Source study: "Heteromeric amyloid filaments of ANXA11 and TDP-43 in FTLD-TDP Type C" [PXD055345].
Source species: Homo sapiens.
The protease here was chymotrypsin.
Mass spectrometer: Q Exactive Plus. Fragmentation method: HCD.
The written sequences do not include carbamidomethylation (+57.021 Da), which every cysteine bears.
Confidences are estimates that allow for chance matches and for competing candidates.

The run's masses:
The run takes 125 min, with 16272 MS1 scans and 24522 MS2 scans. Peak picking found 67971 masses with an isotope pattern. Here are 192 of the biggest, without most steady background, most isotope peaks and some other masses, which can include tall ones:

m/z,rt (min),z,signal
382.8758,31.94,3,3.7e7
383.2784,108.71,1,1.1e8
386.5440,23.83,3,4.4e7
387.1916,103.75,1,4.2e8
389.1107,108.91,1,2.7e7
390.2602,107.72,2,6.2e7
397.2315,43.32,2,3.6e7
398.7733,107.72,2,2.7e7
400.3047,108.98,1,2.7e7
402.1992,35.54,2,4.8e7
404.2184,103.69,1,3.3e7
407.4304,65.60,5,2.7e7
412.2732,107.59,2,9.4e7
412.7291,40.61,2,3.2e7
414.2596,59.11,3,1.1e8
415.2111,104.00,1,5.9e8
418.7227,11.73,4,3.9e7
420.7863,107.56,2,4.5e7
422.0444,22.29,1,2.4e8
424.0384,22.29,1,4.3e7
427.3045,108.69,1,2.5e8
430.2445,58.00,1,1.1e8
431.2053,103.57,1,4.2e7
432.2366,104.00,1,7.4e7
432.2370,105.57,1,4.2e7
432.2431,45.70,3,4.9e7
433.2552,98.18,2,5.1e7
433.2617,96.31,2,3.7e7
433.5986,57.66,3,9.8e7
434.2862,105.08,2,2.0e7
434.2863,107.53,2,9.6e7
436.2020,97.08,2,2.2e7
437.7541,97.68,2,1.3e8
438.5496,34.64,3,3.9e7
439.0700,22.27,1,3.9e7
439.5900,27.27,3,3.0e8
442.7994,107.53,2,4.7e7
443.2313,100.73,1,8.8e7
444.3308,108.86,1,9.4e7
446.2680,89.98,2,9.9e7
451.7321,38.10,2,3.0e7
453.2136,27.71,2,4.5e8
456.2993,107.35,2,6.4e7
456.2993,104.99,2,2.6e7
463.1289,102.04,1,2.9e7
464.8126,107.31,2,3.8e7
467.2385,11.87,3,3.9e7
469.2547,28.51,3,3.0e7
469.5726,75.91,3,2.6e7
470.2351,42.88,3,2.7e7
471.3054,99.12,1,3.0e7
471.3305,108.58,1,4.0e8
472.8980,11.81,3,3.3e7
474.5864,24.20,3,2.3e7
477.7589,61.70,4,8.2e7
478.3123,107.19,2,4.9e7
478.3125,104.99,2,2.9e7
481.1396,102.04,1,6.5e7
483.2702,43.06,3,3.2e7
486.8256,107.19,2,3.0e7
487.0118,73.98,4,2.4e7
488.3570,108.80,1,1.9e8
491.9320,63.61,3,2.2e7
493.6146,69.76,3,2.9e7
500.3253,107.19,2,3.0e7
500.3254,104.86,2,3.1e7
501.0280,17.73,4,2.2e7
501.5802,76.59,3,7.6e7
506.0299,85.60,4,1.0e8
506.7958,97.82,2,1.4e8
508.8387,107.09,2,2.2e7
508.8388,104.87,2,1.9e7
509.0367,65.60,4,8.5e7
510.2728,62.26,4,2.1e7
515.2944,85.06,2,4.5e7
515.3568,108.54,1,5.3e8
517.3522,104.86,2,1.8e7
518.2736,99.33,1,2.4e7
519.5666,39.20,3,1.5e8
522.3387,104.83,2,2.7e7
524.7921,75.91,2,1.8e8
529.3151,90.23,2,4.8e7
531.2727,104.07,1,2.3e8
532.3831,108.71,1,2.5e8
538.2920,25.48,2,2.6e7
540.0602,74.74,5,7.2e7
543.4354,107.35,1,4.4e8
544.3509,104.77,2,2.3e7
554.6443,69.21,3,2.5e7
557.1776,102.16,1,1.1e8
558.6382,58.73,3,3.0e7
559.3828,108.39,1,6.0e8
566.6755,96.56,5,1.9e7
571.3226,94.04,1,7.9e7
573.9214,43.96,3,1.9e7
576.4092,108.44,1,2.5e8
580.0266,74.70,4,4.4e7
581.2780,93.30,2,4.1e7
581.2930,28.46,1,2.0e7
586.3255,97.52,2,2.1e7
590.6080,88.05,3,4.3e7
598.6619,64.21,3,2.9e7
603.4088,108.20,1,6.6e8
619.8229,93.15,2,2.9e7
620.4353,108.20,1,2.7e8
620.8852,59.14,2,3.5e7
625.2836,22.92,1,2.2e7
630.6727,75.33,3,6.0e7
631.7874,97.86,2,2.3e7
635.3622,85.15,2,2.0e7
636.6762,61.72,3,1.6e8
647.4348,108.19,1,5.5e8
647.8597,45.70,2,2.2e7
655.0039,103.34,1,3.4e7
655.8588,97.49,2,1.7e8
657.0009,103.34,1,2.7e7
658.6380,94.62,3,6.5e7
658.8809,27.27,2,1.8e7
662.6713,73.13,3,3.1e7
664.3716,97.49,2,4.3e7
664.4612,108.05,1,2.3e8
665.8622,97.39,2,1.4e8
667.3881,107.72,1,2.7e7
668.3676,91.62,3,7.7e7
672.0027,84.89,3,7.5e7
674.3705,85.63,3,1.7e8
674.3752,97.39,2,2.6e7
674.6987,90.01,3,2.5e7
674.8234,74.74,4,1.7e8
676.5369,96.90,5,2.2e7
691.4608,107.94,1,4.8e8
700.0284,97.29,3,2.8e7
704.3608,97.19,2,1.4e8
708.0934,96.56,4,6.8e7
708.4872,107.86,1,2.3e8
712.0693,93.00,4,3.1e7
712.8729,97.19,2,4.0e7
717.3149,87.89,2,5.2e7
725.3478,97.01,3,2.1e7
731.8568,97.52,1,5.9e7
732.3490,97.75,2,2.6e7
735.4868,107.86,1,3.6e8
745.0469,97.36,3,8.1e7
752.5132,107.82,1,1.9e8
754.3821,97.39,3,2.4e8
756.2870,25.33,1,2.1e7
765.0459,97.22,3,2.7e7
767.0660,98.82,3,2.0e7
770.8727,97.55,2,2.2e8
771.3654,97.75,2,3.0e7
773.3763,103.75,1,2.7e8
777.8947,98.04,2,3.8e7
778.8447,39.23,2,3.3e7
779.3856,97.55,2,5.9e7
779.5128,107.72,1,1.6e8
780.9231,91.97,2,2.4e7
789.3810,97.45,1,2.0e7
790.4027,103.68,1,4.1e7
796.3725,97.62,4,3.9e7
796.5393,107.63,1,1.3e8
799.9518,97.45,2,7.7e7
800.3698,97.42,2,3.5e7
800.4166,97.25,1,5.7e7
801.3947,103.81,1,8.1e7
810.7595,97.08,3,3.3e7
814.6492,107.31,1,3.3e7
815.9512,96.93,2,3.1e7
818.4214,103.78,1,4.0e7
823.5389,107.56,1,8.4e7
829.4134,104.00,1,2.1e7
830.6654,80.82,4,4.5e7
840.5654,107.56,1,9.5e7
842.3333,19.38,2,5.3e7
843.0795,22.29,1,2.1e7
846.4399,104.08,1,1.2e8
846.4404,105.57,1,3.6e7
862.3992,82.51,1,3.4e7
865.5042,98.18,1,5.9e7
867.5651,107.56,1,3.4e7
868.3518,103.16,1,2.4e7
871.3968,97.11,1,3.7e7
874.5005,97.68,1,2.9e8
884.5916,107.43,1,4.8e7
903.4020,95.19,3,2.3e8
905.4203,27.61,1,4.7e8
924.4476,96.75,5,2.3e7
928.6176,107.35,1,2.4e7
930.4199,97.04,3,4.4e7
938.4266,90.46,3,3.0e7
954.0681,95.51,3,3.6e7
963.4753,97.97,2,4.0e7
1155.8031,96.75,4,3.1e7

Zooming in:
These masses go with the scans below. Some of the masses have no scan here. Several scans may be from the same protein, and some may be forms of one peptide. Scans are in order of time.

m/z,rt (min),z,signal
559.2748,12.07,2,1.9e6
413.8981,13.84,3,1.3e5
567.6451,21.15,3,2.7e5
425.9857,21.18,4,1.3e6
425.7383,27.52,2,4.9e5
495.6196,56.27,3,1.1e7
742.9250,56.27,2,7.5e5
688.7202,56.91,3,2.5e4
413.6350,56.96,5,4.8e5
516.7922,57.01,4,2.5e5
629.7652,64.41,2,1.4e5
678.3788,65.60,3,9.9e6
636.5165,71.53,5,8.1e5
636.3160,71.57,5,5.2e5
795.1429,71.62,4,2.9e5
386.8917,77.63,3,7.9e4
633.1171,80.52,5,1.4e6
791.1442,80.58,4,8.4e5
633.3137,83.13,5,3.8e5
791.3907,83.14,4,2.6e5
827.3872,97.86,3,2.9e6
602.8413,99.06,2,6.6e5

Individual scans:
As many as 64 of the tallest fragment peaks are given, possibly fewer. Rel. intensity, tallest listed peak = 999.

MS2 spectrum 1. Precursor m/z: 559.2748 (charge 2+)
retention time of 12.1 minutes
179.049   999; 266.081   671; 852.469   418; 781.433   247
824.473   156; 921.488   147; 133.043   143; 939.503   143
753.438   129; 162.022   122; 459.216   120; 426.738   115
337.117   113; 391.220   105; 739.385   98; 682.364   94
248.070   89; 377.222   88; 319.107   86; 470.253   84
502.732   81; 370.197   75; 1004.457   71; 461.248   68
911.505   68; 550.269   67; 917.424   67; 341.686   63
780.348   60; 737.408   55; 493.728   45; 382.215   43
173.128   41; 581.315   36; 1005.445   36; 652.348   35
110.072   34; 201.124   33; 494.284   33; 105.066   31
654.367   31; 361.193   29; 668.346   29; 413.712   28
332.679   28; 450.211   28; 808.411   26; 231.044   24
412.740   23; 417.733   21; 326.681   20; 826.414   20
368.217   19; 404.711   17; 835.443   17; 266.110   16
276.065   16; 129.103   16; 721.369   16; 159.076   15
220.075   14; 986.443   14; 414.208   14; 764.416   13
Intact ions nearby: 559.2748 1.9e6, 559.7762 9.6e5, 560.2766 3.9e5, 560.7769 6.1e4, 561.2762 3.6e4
Fragment assignments: H immonium (110.072), C(cam) immonium (133.043), internal AS (159.076), a2 (173.128), y1 (179.049), b2 (201.124), y2-H2O (248.070), y2 (266.081), y3-H2O (319.107), b6-H2O++ (332.679), y3 (337.117), b6++ (341.686), b7-H2O++ (382.215), b7++ (391.220), b8-H2O++ (417.733), b8++ (426.738), y8-H2O++ (450.211), y8++ (459.216), b9-H2O++ (461.248), b9++ (470.253), y9-H2O++ (493.728), b4 (494.284), y9++ (502.732), parent-H2O++ (550.269), b5 (581.315), a6 (654.367), b6 (682.364), a7 (753.438), b7 (781.433), a8 (824.473), b8-NH3 (835.443), b8 (852.469), a9 (911.505), y8 (917.424), b9-H2O (921.488), b9 (939.503), y9-H2O (986.443), y9 (1004.457)
Rank 1: ISHRSTVASC
Confidence: very strong
Protein: Calcium/calmodulin-dependent protein kinase type II subunit alpha (CAMK2A, Q9UQM7)

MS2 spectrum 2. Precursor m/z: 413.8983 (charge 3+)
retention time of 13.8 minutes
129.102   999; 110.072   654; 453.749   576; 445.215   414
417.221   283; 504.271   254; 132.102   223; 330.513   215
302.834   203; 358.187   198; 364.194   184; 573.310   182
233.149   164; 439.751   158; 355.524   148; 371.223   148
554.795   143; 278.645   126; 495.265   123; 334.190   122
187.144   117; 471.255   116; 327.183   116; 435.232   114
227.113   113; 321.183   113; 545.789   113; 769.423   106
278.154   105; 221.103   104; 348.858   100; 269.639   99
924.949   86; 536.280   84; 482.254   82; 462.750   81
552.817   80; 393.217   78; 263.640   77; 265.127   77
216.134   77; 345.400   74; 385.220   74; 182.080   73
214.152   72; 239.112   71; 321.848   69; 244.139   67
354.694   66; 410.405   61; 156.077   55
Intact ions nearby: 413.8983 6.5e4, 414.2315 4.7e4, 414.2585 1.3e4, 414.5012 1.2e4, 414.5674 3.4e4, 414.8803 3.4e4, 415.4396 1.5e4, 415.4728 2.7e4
Fragment assignments: H immonium (110.072), y1 (132.102), internal SK (216.134), internal HT-H2O (221.103), b2-NH3 (227.113), y2 (233.149), internal HT (239.112), b2 (244.139), b5-H2O++ (278.154), b5-NH3++ (278.645), y6++ (334.190), b3 (358.187), b7++ (385.220), a4 (417.221), internal PVHT (435.232), b4 (445.215), b8++ (453.749), y4 (471.255), b9-H2O++ (495.265), b9++ (504.271), internal PVHTT (536.280), b10-H2O++ (545.789), b10++ (554.795), b5 (573.310), b7 (769.423)
Rank 1: SRNSKPVHTTI
Confidence: very strong
Protein: Calcium/calmodulin-dependent protein kinase type II subunit alpha (CAMK2A, Q9UQM7)

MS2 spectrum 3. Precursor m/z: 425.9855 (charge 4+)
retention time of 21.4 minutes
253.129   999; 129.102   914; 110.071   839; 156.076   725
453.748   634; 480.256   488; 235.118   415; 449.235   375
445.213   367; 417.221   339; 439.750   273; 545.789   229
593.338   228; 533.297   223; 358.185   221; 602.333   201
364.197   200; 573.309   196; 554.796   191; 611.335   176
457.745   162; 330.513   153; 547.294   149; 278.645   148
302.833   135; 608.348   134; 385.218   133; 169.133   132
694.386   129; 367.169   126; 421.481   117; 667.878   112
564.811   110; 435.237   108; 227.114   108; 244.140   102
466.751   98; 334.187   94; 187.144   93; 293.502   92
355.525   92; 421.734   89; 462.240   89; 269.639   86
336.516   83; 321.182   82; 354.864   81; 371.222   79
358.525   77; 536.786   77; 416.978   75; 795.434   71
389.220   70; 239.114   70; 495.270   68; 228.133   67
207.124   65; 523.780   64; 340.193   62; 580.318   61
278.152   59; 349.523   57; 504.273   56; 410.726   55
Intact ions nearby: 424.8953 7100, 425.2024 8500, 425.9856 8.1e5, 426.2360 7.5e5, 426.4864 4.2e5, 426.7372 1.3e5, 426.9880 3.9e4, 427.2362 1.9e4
Compared with scan 2, the neutral mass is about 461.24 Da heavier. Shared peaks include that scan's b2, b3, b4, b5, b7++, b8++, b9++ and b10++. Shifted by that mass, divided by the ion's charge: scan 2's y1 to 593.338 (y5 here), y2 to 694.386 (y6 here), y6++ to 564.811 (y10++ here).
Fragment assignments: H immonium (110.071), y1 (156.076), b2-NH3 (227.114), internal LN (228.133), y2-H2O (235.118), internal HT (239.114), b2 (244.140), y2 (253.129), b5-H2O++ (278.152), b5-NH3++ (278.645), b8+++ (302.833), internal PVH (334.187), b9+++ (336.516), b3 (358.185), y3 (367.169), b7++ (385.218), y7-H2O++ (389.220), a4 (417.221), parent-H2O++++ (421.481), parent-H2O++++ iso1 (421.734), internal PVHT (435.237), b4 (445.213), b8++ (453.748), y8-H2O++ (457.745), y8++ (466.751), y4 (480.256), b9-H2O++ (495.270), b9++ (504.273), b10-H2O++ (545.789), b10++ (554.796), y10++ (564.811), b5 (573.309), y5 (593.338), b11-H2O++ (602.333), b11++ (611.335), b12++ (667.878), y6 (694.386), y7 (795.434)
Rank 1: SRNSKPVHTTILNPH
Confidence: very strong
Protein: Calcium/calmodulin-dependent protein kinase type II subunit alpha (CAMK2A, Q9UQM7)

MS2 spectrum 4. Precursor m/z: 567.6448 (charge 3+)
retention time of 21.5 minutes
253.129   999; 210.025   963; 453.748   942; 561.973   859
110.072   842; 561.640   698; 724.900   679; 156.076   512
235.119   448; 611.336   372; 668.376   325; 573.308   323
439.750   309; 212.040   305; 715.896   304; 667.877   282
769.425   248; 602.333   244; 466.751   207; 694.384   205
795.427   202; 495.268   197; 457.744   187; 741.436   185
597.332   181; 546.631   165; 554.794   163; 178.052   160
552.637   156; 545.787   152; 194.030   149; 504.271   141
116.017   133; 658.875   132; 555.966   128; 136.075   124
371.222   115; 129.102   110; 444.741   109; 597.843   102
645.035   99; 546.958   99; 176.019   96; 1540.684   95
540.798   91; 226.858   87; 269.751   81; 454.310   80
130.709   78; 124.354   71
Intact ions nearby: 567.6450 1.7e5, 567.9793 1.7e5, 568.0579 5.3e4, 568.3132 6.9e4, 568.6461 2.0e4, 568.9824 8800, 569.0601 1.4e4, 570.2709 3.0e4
Same neutral mass as scan 3, in a different charge state and at about the same time. The peaks in common include that scan's b10++, b11++, b12++, y1, y2, y6, y7 and y8++.
Fragment assignments: H immonium (110.072), y1 (156.076), y2-H2O (235.119), y2 (253.129), b8-H2O++ (444.741), b8++ (453.748), y8-H2O++ (457.744), y8++ (466.751), b9-H2O++ (495.268), b9++ (504.271), b10-H2O++ (545.787), b10++ (554.794), parent-H2O+++ (561.640), parent-NH3+++ (561.973), b5 (573.308), b11-H2O++ (602.333), b11++ (611.336), b12-H2O++ (658.875), b12++ (667.877), b12++ iso1 (668.376), y6 (694.384), b13-H2O++ (715.896), b13++ (724.900), a7 (741.436), b7 (769.425), y7 (795.427)
Rank 1: SRNSKPVHTTILNPH
Confidence: very strong
Protein: Calcium/calmodulin-dependent protein kinase type II subunit alpha (CAMK2A, Q9UQM7)

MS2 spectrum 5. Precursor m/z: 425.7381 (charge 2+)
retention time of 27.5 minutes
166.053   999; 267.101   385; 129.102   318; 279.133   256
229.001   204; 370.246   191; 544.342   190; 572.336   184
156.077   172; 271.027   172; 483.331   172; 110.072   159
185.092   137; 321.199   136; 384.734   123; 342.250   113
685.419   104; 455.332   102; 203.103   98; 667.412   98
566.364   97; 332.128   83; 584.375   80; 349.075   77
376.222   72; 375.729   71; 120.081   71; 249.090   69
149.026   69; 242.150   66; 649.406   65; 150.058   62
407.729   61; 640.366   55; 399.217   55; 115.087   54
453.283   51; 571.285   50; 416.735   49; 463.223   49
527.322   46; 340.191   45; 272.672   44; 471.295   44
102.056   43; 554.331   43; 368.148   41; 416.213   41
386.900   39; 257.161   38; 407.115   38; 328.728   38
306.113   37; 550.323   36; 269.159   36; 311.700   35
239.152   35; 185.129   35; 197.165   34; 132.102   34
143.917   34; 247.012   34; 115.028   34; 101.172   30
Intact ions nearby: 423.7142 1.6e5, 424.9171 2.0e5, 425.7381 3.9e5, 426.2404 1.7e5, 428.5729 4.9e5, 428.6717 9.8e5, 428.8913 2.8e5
Fragment assignments: y1-CH4SO (102.056), y1 (166.053), y2-CH4SO (203.103), b3-H2O (239.152), internal GAI (242.150), y2-H2O (249.090), b3 (257.161), y2 (267.101), a4 (342.250), y3 (368.148), b4 (370.246), parent-H2O++ (416.735), a5 (455.332), y4-H2O (463.223), b5 (483.331), b6-H2O (566.364), b6 (584.375), b7-H2O (667.412), b7 (685.419)
Rank 1: KGAILTTM(ox)
Confidence: very strong
Protein: Calcium/calmodulin-dependent protein kinase type II subunit alpha (CAMK2A, Q9UQM7) (or a close relative)

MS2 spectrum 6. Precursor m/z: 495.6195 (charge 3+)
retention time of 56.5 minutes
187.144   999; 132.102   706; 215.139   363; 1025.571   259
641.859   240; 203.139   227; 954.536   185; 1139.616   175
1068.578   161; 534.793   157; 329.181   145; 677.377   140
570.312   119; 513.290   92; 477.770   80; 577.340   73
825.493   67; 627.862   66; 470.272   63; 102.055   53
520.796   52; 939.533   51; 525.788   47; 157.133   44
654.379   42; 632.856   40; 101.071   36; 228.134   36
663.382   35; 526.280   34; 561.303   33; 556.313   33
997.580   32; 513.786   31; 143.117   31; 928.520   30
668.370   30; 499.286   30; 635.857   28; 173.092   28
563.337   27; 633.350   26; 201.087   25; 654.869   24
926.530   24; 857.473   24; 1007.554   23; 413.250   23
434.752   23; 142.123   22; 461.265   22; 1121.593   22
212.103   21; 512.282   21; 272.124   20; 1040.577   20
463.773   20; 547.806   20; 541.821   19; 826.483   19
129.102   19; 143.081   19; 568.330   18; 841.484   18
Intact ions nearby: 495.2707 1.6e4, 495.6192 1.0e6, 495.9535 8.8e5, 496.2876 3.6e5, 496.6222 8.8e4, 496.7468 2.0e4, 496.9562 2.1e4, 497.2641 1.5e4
Fragment assignments: E immonium (102.055), y1 (132.102), internal AA (143.081), internal TA (173.092), a2 (187.144), internal AE (201.087), y2 (203.139), internal NP (212.103), b2 (215.139), internal IN (228.134), internal AAE (272.124), b3 (329.181), b10++ (541.821), b11-H2O++ (568.330), b11++ (577.340), b12-H2O++ (632.856), b12-NH3++ (633.350), y12++ (635.857), b12++ (641.859), b13-H2O++ (668.370), b13++ (677.377), y8-H2O (826.483)
Rank 1: TINPSKRITAAEAL
Confidence: strong
Protein: Calcium/calmodulin-dependent protein kinase type II subunit alpha (CAMK2A, Q9UQM7)

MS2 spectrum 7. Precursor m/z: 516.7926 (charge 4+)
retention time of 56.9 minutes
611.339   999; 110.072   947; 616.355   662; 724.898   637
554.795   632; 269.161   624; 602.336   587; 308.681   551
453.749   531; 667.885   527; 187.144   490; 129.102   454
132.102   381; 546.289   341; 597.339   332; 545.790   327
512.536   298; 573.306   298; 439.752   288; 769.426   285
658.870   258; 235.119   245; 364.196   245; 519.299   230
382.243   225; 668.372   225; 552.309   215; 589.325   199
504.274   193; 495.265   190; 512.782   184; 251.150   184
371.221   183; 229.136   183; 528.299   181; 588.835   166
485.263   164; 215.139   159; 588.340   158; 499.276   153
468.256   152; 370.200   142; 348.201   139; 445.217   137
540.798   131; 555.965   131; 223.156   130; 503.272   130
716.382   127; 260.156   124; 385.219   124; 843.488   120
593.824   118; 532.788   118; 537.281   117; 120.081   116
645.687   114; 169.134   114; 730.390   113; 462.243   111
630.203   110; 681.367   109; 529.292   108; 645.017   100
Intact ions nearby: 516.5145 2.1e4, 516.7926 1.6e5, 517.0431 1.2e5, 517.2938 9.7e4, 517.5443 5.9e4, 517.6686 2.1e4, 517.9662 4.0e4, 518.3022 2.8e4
Relative to scan 3, this peptide measures about 363.23 Da heavier. Recurring here: that scan's b4, b5, b7++, b8++, b9++, b10++, b11++ and b12++. Moved by the same mass: that scan's y1 to 519.299 (y4 here), y2 to 616.355 (y5 here), y3 to 730.390 (y6 here), y4 to 843.488 (y7 here).
Fragment assignments: H immonium (110.072), y1 (132.102), internal TI-CO (187.144), internal TI (215.139), internal PH (235.119), y2-H2O (251.150), y4++ (260.156), y2 (269.161), y5++ (308.681), internal PHI (348.201), b10+++ (370.200), y3 (382.243), b7++ (385.219), b4 (445.217), b8++ (453.749), internal LNPH (462.243), internal PHIH (485.263), b9-H2O++ (495.265), b9++ (504.274), parent-NH3++++ (512.536), y4 (519.299), b10-H2O++ (545.790), b10-NH3++ (546.289), b10++ (554.795), b5 (573.306), b11-H2O++ (602.336), b11++ (611.339), y5 (616.355), b17+++ (645.017), b12-H2O++ (658.870), b12++ (667.885), b13-NH3++ (716.382), b13++ (724.898), y6 (730.390), b7 (769.426), y7 (843.488)
Rank 1: SRNSKPVHTTILNPHIHL
Confidence: very strong
Protein: Calcium/calmodulin-dependent protein kinase type II subunit alpha (CAMK2A, Q9UQM7)

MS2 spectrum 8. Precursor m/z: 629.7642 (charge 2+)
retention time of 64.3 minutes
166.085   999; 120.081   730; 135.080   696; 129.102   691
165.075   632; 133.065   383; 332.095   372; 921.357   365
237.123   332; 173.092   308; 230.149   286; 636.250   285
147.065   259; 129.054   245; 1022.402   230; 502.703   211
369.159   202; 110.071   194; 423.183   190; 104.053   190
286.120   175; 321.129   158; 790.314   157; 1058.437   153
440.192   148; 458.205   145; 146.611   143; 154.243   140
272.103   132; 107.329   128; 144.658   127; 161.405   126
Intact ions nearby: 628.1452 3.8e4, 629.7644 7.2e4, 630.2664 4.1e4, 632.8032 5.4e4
Fragment assignments: M immonium (104.053), F immonium (120.081), y1 (166.085), b2 (230.149), y2 (237.123), internal PGM (286.120), internal PGMTA (458.205), b9-H2O++ (502.703), b5 (636.250), b7 (790.314), b8 (921.357), b9 (1022.402)
Rank 1: TKMCDPGMTAF
Confidence: very strong
Protein: Calcium/calmodulin-dependent protein kinase type II subunit alpha (CAMK2A, Q9UQM7)

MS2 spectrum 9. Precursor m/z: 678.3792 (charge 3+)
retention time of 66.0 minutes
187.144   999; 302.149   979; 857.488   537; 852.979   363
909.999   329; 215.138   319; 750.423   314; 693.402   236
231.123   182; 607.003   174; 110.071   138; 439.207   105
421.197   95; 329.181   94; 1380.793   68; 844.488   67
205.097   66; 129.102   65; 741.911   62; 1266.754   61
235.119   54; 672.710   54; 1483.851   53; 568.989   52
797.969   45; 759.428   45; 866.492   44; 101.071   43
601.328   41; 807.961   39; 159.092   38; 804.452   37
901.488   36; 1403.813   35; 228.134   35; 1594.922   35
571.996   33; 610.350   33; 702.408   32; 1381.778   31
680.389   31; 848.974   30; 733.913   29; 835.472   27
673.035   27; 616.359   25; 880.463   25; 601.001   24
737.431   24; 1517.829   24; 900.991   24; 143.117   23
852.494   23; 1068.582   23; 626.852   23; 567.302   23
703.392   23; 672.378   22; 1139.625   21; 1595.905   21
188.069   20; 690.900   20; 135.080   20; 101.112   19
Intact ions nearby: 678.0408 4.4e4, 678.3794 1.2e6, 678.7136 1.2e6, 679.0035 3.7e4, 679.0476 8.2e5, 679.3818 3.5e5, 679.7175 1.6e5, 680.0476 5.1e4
Fragment assignments: H immonium (110.071), W immonium (159.092), a2 (187.144), y1 (205.097), b2 (215.138), internal IN (228.134), internal HP (235.119), y2 (302.149), b3 (329.181), y3-H2O (421.197), y3 (439.207), y4 (567.302), y15+++ (568.989), y16+++ (607.003), parent-H2O+++ (672.378), parent-NH3+++ (672.710), y5 (680.389), b14++ (733.913), b15++ (797.969), y14++ (804.452), y15++ (852.979), b16-H2O++ (857.488), b16++ (866.492), y7 (880.463), y16-H2O++ (900.991), y16-NH3++ (901.488), y16++ (909.999), b15 (1594.922)
Rank 1: TINPSKRITAAEALKHPW
Confidence: weak
Not ruled out: TINPAKRITASEALKHPW (weak)
Protein: Calcium/calmodulin-dependent protein kinase type II subunit alpha (CAMK2A, Q9UQM7), if the peptide is right

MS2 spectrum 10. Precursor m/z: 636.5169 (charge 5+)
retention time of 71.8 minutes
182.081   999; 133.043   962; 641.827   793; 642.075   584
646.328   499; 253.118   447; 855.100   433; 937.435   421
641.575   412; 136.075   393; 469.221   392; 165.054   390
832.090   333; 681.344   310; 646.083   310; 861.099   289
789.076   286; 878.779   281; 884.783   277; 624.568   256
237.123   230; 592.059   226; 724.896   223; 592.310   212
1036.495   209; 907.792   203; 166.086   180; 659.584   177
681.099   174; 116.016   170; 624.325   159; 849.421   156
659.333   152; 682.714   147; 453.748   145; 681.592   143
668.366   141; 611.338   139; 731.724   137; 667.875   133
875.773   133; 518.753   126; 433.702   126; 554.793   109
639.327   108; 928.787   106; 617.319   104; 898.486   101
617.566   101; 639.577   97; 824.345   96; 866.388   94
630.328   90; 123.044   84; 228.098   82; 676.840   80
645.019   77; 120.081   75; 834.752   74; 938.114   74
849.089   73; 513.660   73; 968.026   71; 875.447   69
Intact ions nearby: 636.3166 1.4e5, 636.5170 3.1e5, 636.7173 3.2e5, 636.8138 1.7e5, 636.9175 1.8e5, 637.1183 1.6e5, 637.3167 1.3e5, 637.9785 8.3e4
Fragment assignments: C(cam) immonium (133.043), Y immonium (136.075), y1 (182.081), y2 (253.118), b8++ (453.748), b10++ (554.793), b11++ (611.338), b17+++ (645.019), b12++ (667.875), b18+++ (682.714), b13++ (724.896), b19+++ (731.724), b21+++ (789.076), b22+++ (832.090), b23+++ (861.099), b24+++ (884.783), b16++ (898.486), b25+++ (938.114)
Rank 1: SRNSKPVHTTILNPHIHLM(ox)GDESACIAY at M+1
Confidence: strong
Protein: Calcium/calmodulin-dependent protein kinase type II subunit alpha (CAMK2A, Q9UQM7)

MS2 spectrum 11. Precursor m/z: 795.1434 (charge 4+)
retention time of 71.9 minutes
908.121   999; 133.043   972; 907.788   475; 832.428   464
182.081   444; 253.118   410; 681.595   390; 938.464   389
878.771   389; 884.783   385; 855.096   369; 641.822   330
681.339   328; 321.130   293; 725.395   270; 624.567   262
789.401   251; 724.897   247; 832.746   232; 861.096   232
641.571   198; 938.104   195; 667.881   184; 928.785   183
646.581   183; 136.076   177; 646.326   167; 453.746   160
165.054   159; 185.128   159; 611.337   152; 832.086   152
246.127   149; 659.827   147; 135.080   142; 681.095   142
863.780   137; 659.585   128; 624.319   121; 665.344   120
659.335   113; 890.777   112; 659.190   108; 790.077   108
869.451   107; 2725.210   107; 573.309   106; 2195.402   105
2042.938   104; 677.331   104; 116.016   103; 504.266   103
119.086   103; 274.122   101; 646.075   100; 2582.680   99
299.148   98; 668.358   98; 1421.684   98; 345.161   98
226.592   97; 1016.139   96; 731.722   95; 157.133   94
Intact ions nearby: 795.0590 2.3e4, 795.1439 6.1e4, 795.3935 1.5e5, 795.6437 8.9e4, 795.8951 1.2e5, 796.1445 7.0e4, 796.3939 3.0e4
Against scan 7, the neutral mass is about 1113.40 Da heavier. The peaks in common include that scan's b5, b8++, b9++, b11++, b12++ and b13++.
Fragment assignments: C(cam) immonium (133.043), Y immonium (136.076), y1 (182.081), y2 (253.118), b8++ (453.746), b9++ (504.266), b5 (573.309), b11++ (611.337), b12++ (667.881), b13++ (724.897), b13++ iso1 (725.395), b19+++ (731.722), b22+++ (832.086), b23+++ (861.096), b24+++ (884.783)
Rank 1: SRNSKPVHTTILNPHIHLM(ox)GDESACIAY
Confidence: strong
Protein: Calcium/calmodulin-dependent protein kinase type II subunit alpha (CAMK2A, Q9UQM7)

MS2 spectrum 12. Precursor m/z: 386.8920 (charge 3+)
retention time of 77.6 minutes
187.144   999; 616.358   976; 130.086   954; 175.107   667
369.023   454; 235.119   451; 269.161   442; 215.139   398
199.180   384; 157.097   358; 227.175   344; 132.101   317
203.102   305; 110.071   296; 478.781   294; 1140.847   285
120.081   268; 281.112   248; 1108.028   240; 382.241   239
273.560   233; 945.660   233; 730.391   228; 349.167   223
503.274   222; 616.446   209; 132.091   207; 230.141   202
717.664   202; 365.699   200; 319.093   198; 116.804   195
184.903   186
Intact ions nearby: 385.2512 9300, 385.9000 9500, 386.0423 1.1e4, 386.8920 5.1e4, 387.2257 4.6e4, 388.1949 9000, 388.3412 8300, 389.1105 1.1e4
Relative to scan 7, this peptide measures about 905.49 Da lighter. Shared peaks include that scan's y1, y2, y3, y5 and y6.
Fragment assignments: H immonium (110.071), y1 (132.101), a2 (175.107), b2 (203.102), y2 (269.161), y6++ (365.699), y3 (382.241), y8++ (478.781), y5 (616.358), y6 (730.391)
Rank 1: TTILNPHIHL
Confidence: very strong
Protein: Calcium/calmodulin-dependent protein kinase type II subunit alpha (CAMK2A, Q9UQM7)

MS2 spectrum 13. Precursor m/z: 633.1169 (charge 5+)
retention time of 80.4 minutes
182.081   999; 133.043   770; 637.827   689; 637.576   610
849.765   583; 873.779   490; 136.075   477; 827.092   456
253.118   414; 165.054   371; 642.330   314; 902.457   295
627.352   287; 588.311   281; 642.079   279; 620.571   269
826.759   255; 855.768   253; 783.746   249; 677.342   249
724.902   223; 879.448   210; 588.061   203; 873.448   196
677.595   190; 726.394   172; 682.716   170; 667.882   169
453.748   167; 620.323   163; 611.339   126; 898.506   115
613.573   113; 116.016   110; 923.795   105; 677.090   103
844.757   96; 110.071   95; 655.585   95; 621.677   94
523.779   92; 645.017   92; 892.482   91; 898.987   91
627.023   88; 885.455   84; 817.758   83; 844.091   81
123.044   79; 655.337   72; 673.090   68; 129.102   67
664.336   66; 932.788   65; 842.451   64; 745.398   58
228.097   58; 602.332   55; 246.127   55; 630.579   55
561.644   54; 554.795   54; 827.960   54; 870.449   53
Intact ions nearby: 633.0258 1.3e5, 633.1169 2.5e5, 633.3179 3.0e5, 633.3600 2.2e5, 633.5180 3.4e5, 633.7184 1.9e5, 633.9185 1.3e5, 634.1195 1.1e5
Against scan 11, this peptide measures about 16.00 Da lighter. Recurring here: scan 11's b8++, b11++, b12++, b13++, y1 and y2. Moved by the same mass, divided by the ion's charge: that scan's b19+++ to 726.394, b22+++ to 826.759, b23+++ to 855.768, b24+++ to 879.448.
Fragment assignments: H immonium (110.071), C(cam) immonium (133.043), Y immonium (136.075), y1 (182.081), y2 (253.118), b8++ (453.748), b10++ (554.795), b15+++ (561.644), b11-H2O++ (602.332), b11++ (611.339), b17+++ (645.017), b12++ (667.882), b18+++ (682.716), b13++ (724.902), b19+++ (726.394), b20+++ (745.398), b21+++ (783.746), b22+++ (826.759), b22+++ iso1 (827.092), b23+++ (855.768), b24+++ (879.448), b16++ (898.506), b25+++ (932.788)
Rank 1: SRNSKPVHTTILNPHIHLMGDESACIAY
Confidence: very strong
Protein: Calcium/calmodulin-dependent protein kinase type II subunit alpha (CAMK2A, Q9UQM7)

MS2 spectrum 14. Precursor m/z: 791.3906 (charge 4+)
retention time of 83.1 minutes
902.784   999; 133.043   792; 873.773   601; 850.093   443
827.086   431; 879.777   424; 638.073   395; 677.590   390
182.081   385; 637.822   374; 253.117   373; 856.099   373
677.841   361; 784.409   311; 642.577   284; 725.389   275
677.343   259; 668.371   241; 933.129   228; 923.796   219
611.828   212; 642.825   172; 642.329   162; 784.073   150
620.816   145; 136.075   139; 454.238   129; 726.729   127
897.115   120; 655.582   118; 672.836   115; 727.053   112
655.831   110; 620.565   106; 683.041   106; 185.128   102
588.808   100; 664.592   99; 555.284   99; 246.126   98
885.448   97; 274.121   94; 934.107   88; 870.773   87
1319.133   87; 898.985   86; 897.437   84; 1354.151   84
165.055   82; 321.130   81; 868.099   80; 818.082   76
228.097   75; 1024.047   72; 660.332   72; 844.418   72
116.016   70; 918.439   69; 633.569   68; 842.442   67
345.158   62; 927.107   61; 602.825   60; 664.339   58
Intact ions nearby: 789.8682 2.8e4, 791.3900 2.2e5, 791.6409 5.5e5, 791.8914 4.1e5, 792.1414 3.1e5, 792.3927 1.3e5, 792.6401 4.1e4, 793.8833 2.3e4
Against scan 13, this peptide measures about 0.99 Da heavier. Recurring here: that scan's y1 and y2. Moved by the same mass, divided by the ion's charge: scan 13's b8++ to 454.238, b10++ to 555.284, b11++ to 611.828, b12++ to 668.371, b13++ to 725.389.
Fragment assignments: C(cam) immonium (133.043), Y immonium (136.075), y1 (182.081), y2 (253.117), internal ACI (345.158), b8++ (454.238), b10++ (555.284), b11-H2O++ (602.825), b11++ (611.828), b12++ (668.371), b18+++ (683.041), b13++ (725.389), b19+++ (726.729), b21+++ (784.073), b21+++ iso1 (784.409), b22+++ (827.086), b15++ (842.442), b23+++ (856.099), b24+++ (879.777), b16++ (898.985), b25+++ (933.129), b18++ (1024.047)
Rank 1: SRN(deam)SKPVHTTILNPHIHLMGDESACIAY
Confidence: strong
Protein: Calcium/calmodulin-dependent protein kinase type II subunit alpha (CAMK2A, Q9UQM7)

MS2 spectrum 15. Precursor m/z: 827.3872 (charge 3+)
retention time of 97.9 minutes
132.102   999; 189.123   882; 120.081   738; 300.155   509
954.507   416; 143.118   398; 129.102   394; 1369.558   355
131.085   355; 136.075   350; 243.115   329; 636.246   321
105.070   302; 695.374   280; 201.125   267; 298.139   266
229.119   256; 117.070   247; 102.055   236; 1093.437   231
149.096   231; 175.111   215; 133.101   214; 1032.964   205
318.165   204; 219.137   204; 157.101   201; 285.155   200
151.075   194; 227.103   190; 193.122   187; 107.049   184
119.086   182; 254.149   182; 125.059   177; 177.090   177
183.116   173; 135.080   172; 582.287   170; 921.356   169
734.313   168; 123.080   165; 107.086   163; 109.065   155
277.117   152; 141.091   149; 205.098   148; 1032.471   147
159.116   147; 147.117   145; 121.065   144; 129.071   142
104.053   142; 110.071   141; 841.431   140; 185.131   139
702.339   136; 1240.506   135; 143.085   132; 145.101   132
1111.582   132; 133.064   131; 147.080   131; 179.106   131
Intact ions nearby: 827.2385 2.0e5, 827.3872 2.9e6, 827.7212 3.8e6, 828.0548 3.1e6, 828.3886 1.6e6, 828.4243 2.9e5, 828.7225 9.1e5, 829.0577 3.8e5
Fragment assignments: E immonium (102.055), M immonium (104.053), F immonium (120.081), y1 (132.102), y2 (189.123), internal LGN (285.155), internal PEA (298.139), y3-H2O (300.155), y3 (318.165), internal PEALGN (582.287), b5 (636.246), b8 (921.356), b19++ (1032.471), b19++ iso1 (1032.964), b10 (1093.437), y11 (1111.582), b11 (1240.506), b12 (1369.558)
Rank 1: TKMCDPGMTAFEPEALGNLVEGL
Confidence: strong
Protein: Calcium/calmodulin-dependent protein kinase type II subunit alpha (CAMK2A, Q9UQM7)

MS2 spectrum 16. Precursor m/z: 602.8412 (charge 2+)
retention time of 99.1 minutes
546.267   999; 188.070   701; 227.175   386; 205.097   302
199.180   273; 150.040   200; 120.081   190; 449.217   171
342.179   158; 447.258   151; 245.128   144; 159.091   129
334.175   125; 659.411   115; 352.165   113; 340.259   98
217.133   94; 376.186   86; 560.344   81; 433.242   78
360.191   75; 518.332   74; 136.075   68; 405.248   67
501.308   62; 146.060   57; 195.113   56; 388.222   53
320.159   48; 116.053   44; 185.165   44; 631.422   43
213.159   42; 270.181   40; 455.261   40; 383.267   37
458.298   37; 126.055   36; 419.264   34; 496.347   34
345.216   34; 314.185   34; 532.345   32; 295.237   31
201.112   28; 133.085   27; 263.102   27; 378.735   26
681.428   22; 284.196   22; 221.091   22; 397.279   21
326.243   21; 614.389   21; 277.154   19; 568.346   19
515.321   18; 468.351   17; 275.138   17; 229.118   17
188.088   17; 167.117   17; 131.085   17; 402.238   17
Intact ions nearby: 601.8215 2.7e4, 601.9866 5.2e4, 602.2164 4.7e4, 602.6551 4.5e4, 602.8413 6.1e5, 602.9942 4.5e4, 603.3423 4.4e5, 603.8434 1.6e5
Fragment assignments: F immonium (120.081), Y immonium (136.075), W immonium (159.091), internal PP-CO (167.117), internal LV-CO (185.165), internal PP (195.113), a2 (199.180), y1 (205.097), internal LV (213.159), internal PF-CO (217.133), internal GY (221.091), b2 (227.175), internal PF (245.128), internal LVG (270.181), internal VGY (320.159), internal LLV (326.243), b3 (340.259), internal PPF (342.179), y2 (352.165), internal LLVG (383.267), internal LVGY (433.242), y3 (449.217), a5 (468.351), b5 (496.347), y4 (546.267), b6 (659.411)
Rank 1: ILLVGYPPFW
Confidence: very strong
Protein: Calcium/calmodulin-dependent protein kinase type II subunit alpha (CAMK2A, Q9UQM7) (or a close relative)

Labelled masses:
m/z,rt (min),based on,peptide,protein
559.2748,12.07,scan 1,ISHRSTVASC,CAMK2A
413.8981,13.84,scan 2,SRNSKPVHTTI,CAMK2A
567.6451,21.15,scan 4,SRNSKPVHTTILNPH,CAMK2A
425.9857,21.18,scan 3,SRNSKPVHTTILNPH,CAMK2A
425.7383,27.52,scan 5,KGAILTTM(ox),CAMK2A (or a close relative)
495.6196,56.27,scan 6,TINPSKRITAAEAL,CAMK2A
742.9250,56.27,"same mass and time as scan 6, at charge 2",TINPSKRITAAEAL,CAMK2A
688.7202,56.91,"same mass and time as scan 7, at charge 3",SRNSKPVHTTILNPHIHL,CAMK2A
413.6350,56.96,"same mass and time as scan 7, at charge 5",SRNSKPVHTTILNPHIHL,CAMK2A
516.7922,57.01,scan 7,SRNSKPVHTTILNPHIHL,CAMK2A
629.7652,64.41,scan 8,TKMCDPGMTAF,CAMK2A
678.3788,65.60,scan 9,TINPSKRITAAEALKHPW (only a guess),"CAMK2A, if the peptide is right"
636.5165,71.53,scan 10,SRNSKPVHTTILNPHIHLM(ox)GDESACIAY at M+1,CAMK2A
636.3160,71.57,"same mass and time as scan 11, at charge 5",SRNSKPVHTTILNPHIHLM(ox)GDESACIAY,CAMK2A
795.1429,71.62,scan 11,SRNSKPVHTTILNPHIHLM(ox)GDESACIAY,CAMK2A
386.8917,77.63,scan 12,TTILNPHIHL,CAMK2A
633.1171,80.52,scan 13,SRNSKPVHTTILNPHIHLMGDESACIAY,CAMK2A
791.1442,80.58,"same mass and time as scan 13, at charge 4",SRNSKPVHTTILNPHIHLMGDESACIAY,CAMK2A
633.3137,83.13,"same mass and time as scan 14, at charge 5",SRN(deam)SKPVHTTILNPHIHLMGDESACIAY,CAMK2A
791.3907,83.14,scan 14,SRN(deam)SKPVHTTILNPHIHLMGDESACIAY,CAMK2A
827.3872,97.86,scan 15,TKMCDPGMTAFEPEALGNLVEGL,CAMK2A
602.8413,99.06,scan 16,ILLVGYPPFW,CAMK2A (or a close relative)

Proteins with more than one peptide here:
- Scans 1, 2, 3, 4, 5, 6, 7, 8, 10, 11, 12, 13, 14, 15 and 16: 11 peptides of Calcium/calmodulin-dependent protein kinase type II subunit alpha (CAMK2A, Q9UQM7). These scans cover residues 205-214, 253-266, 271-280, 300-307, 370-392 and 404-431 of its 478 residues. 2 of the peptides could also come from a close relative. Scan 9 may belong here too.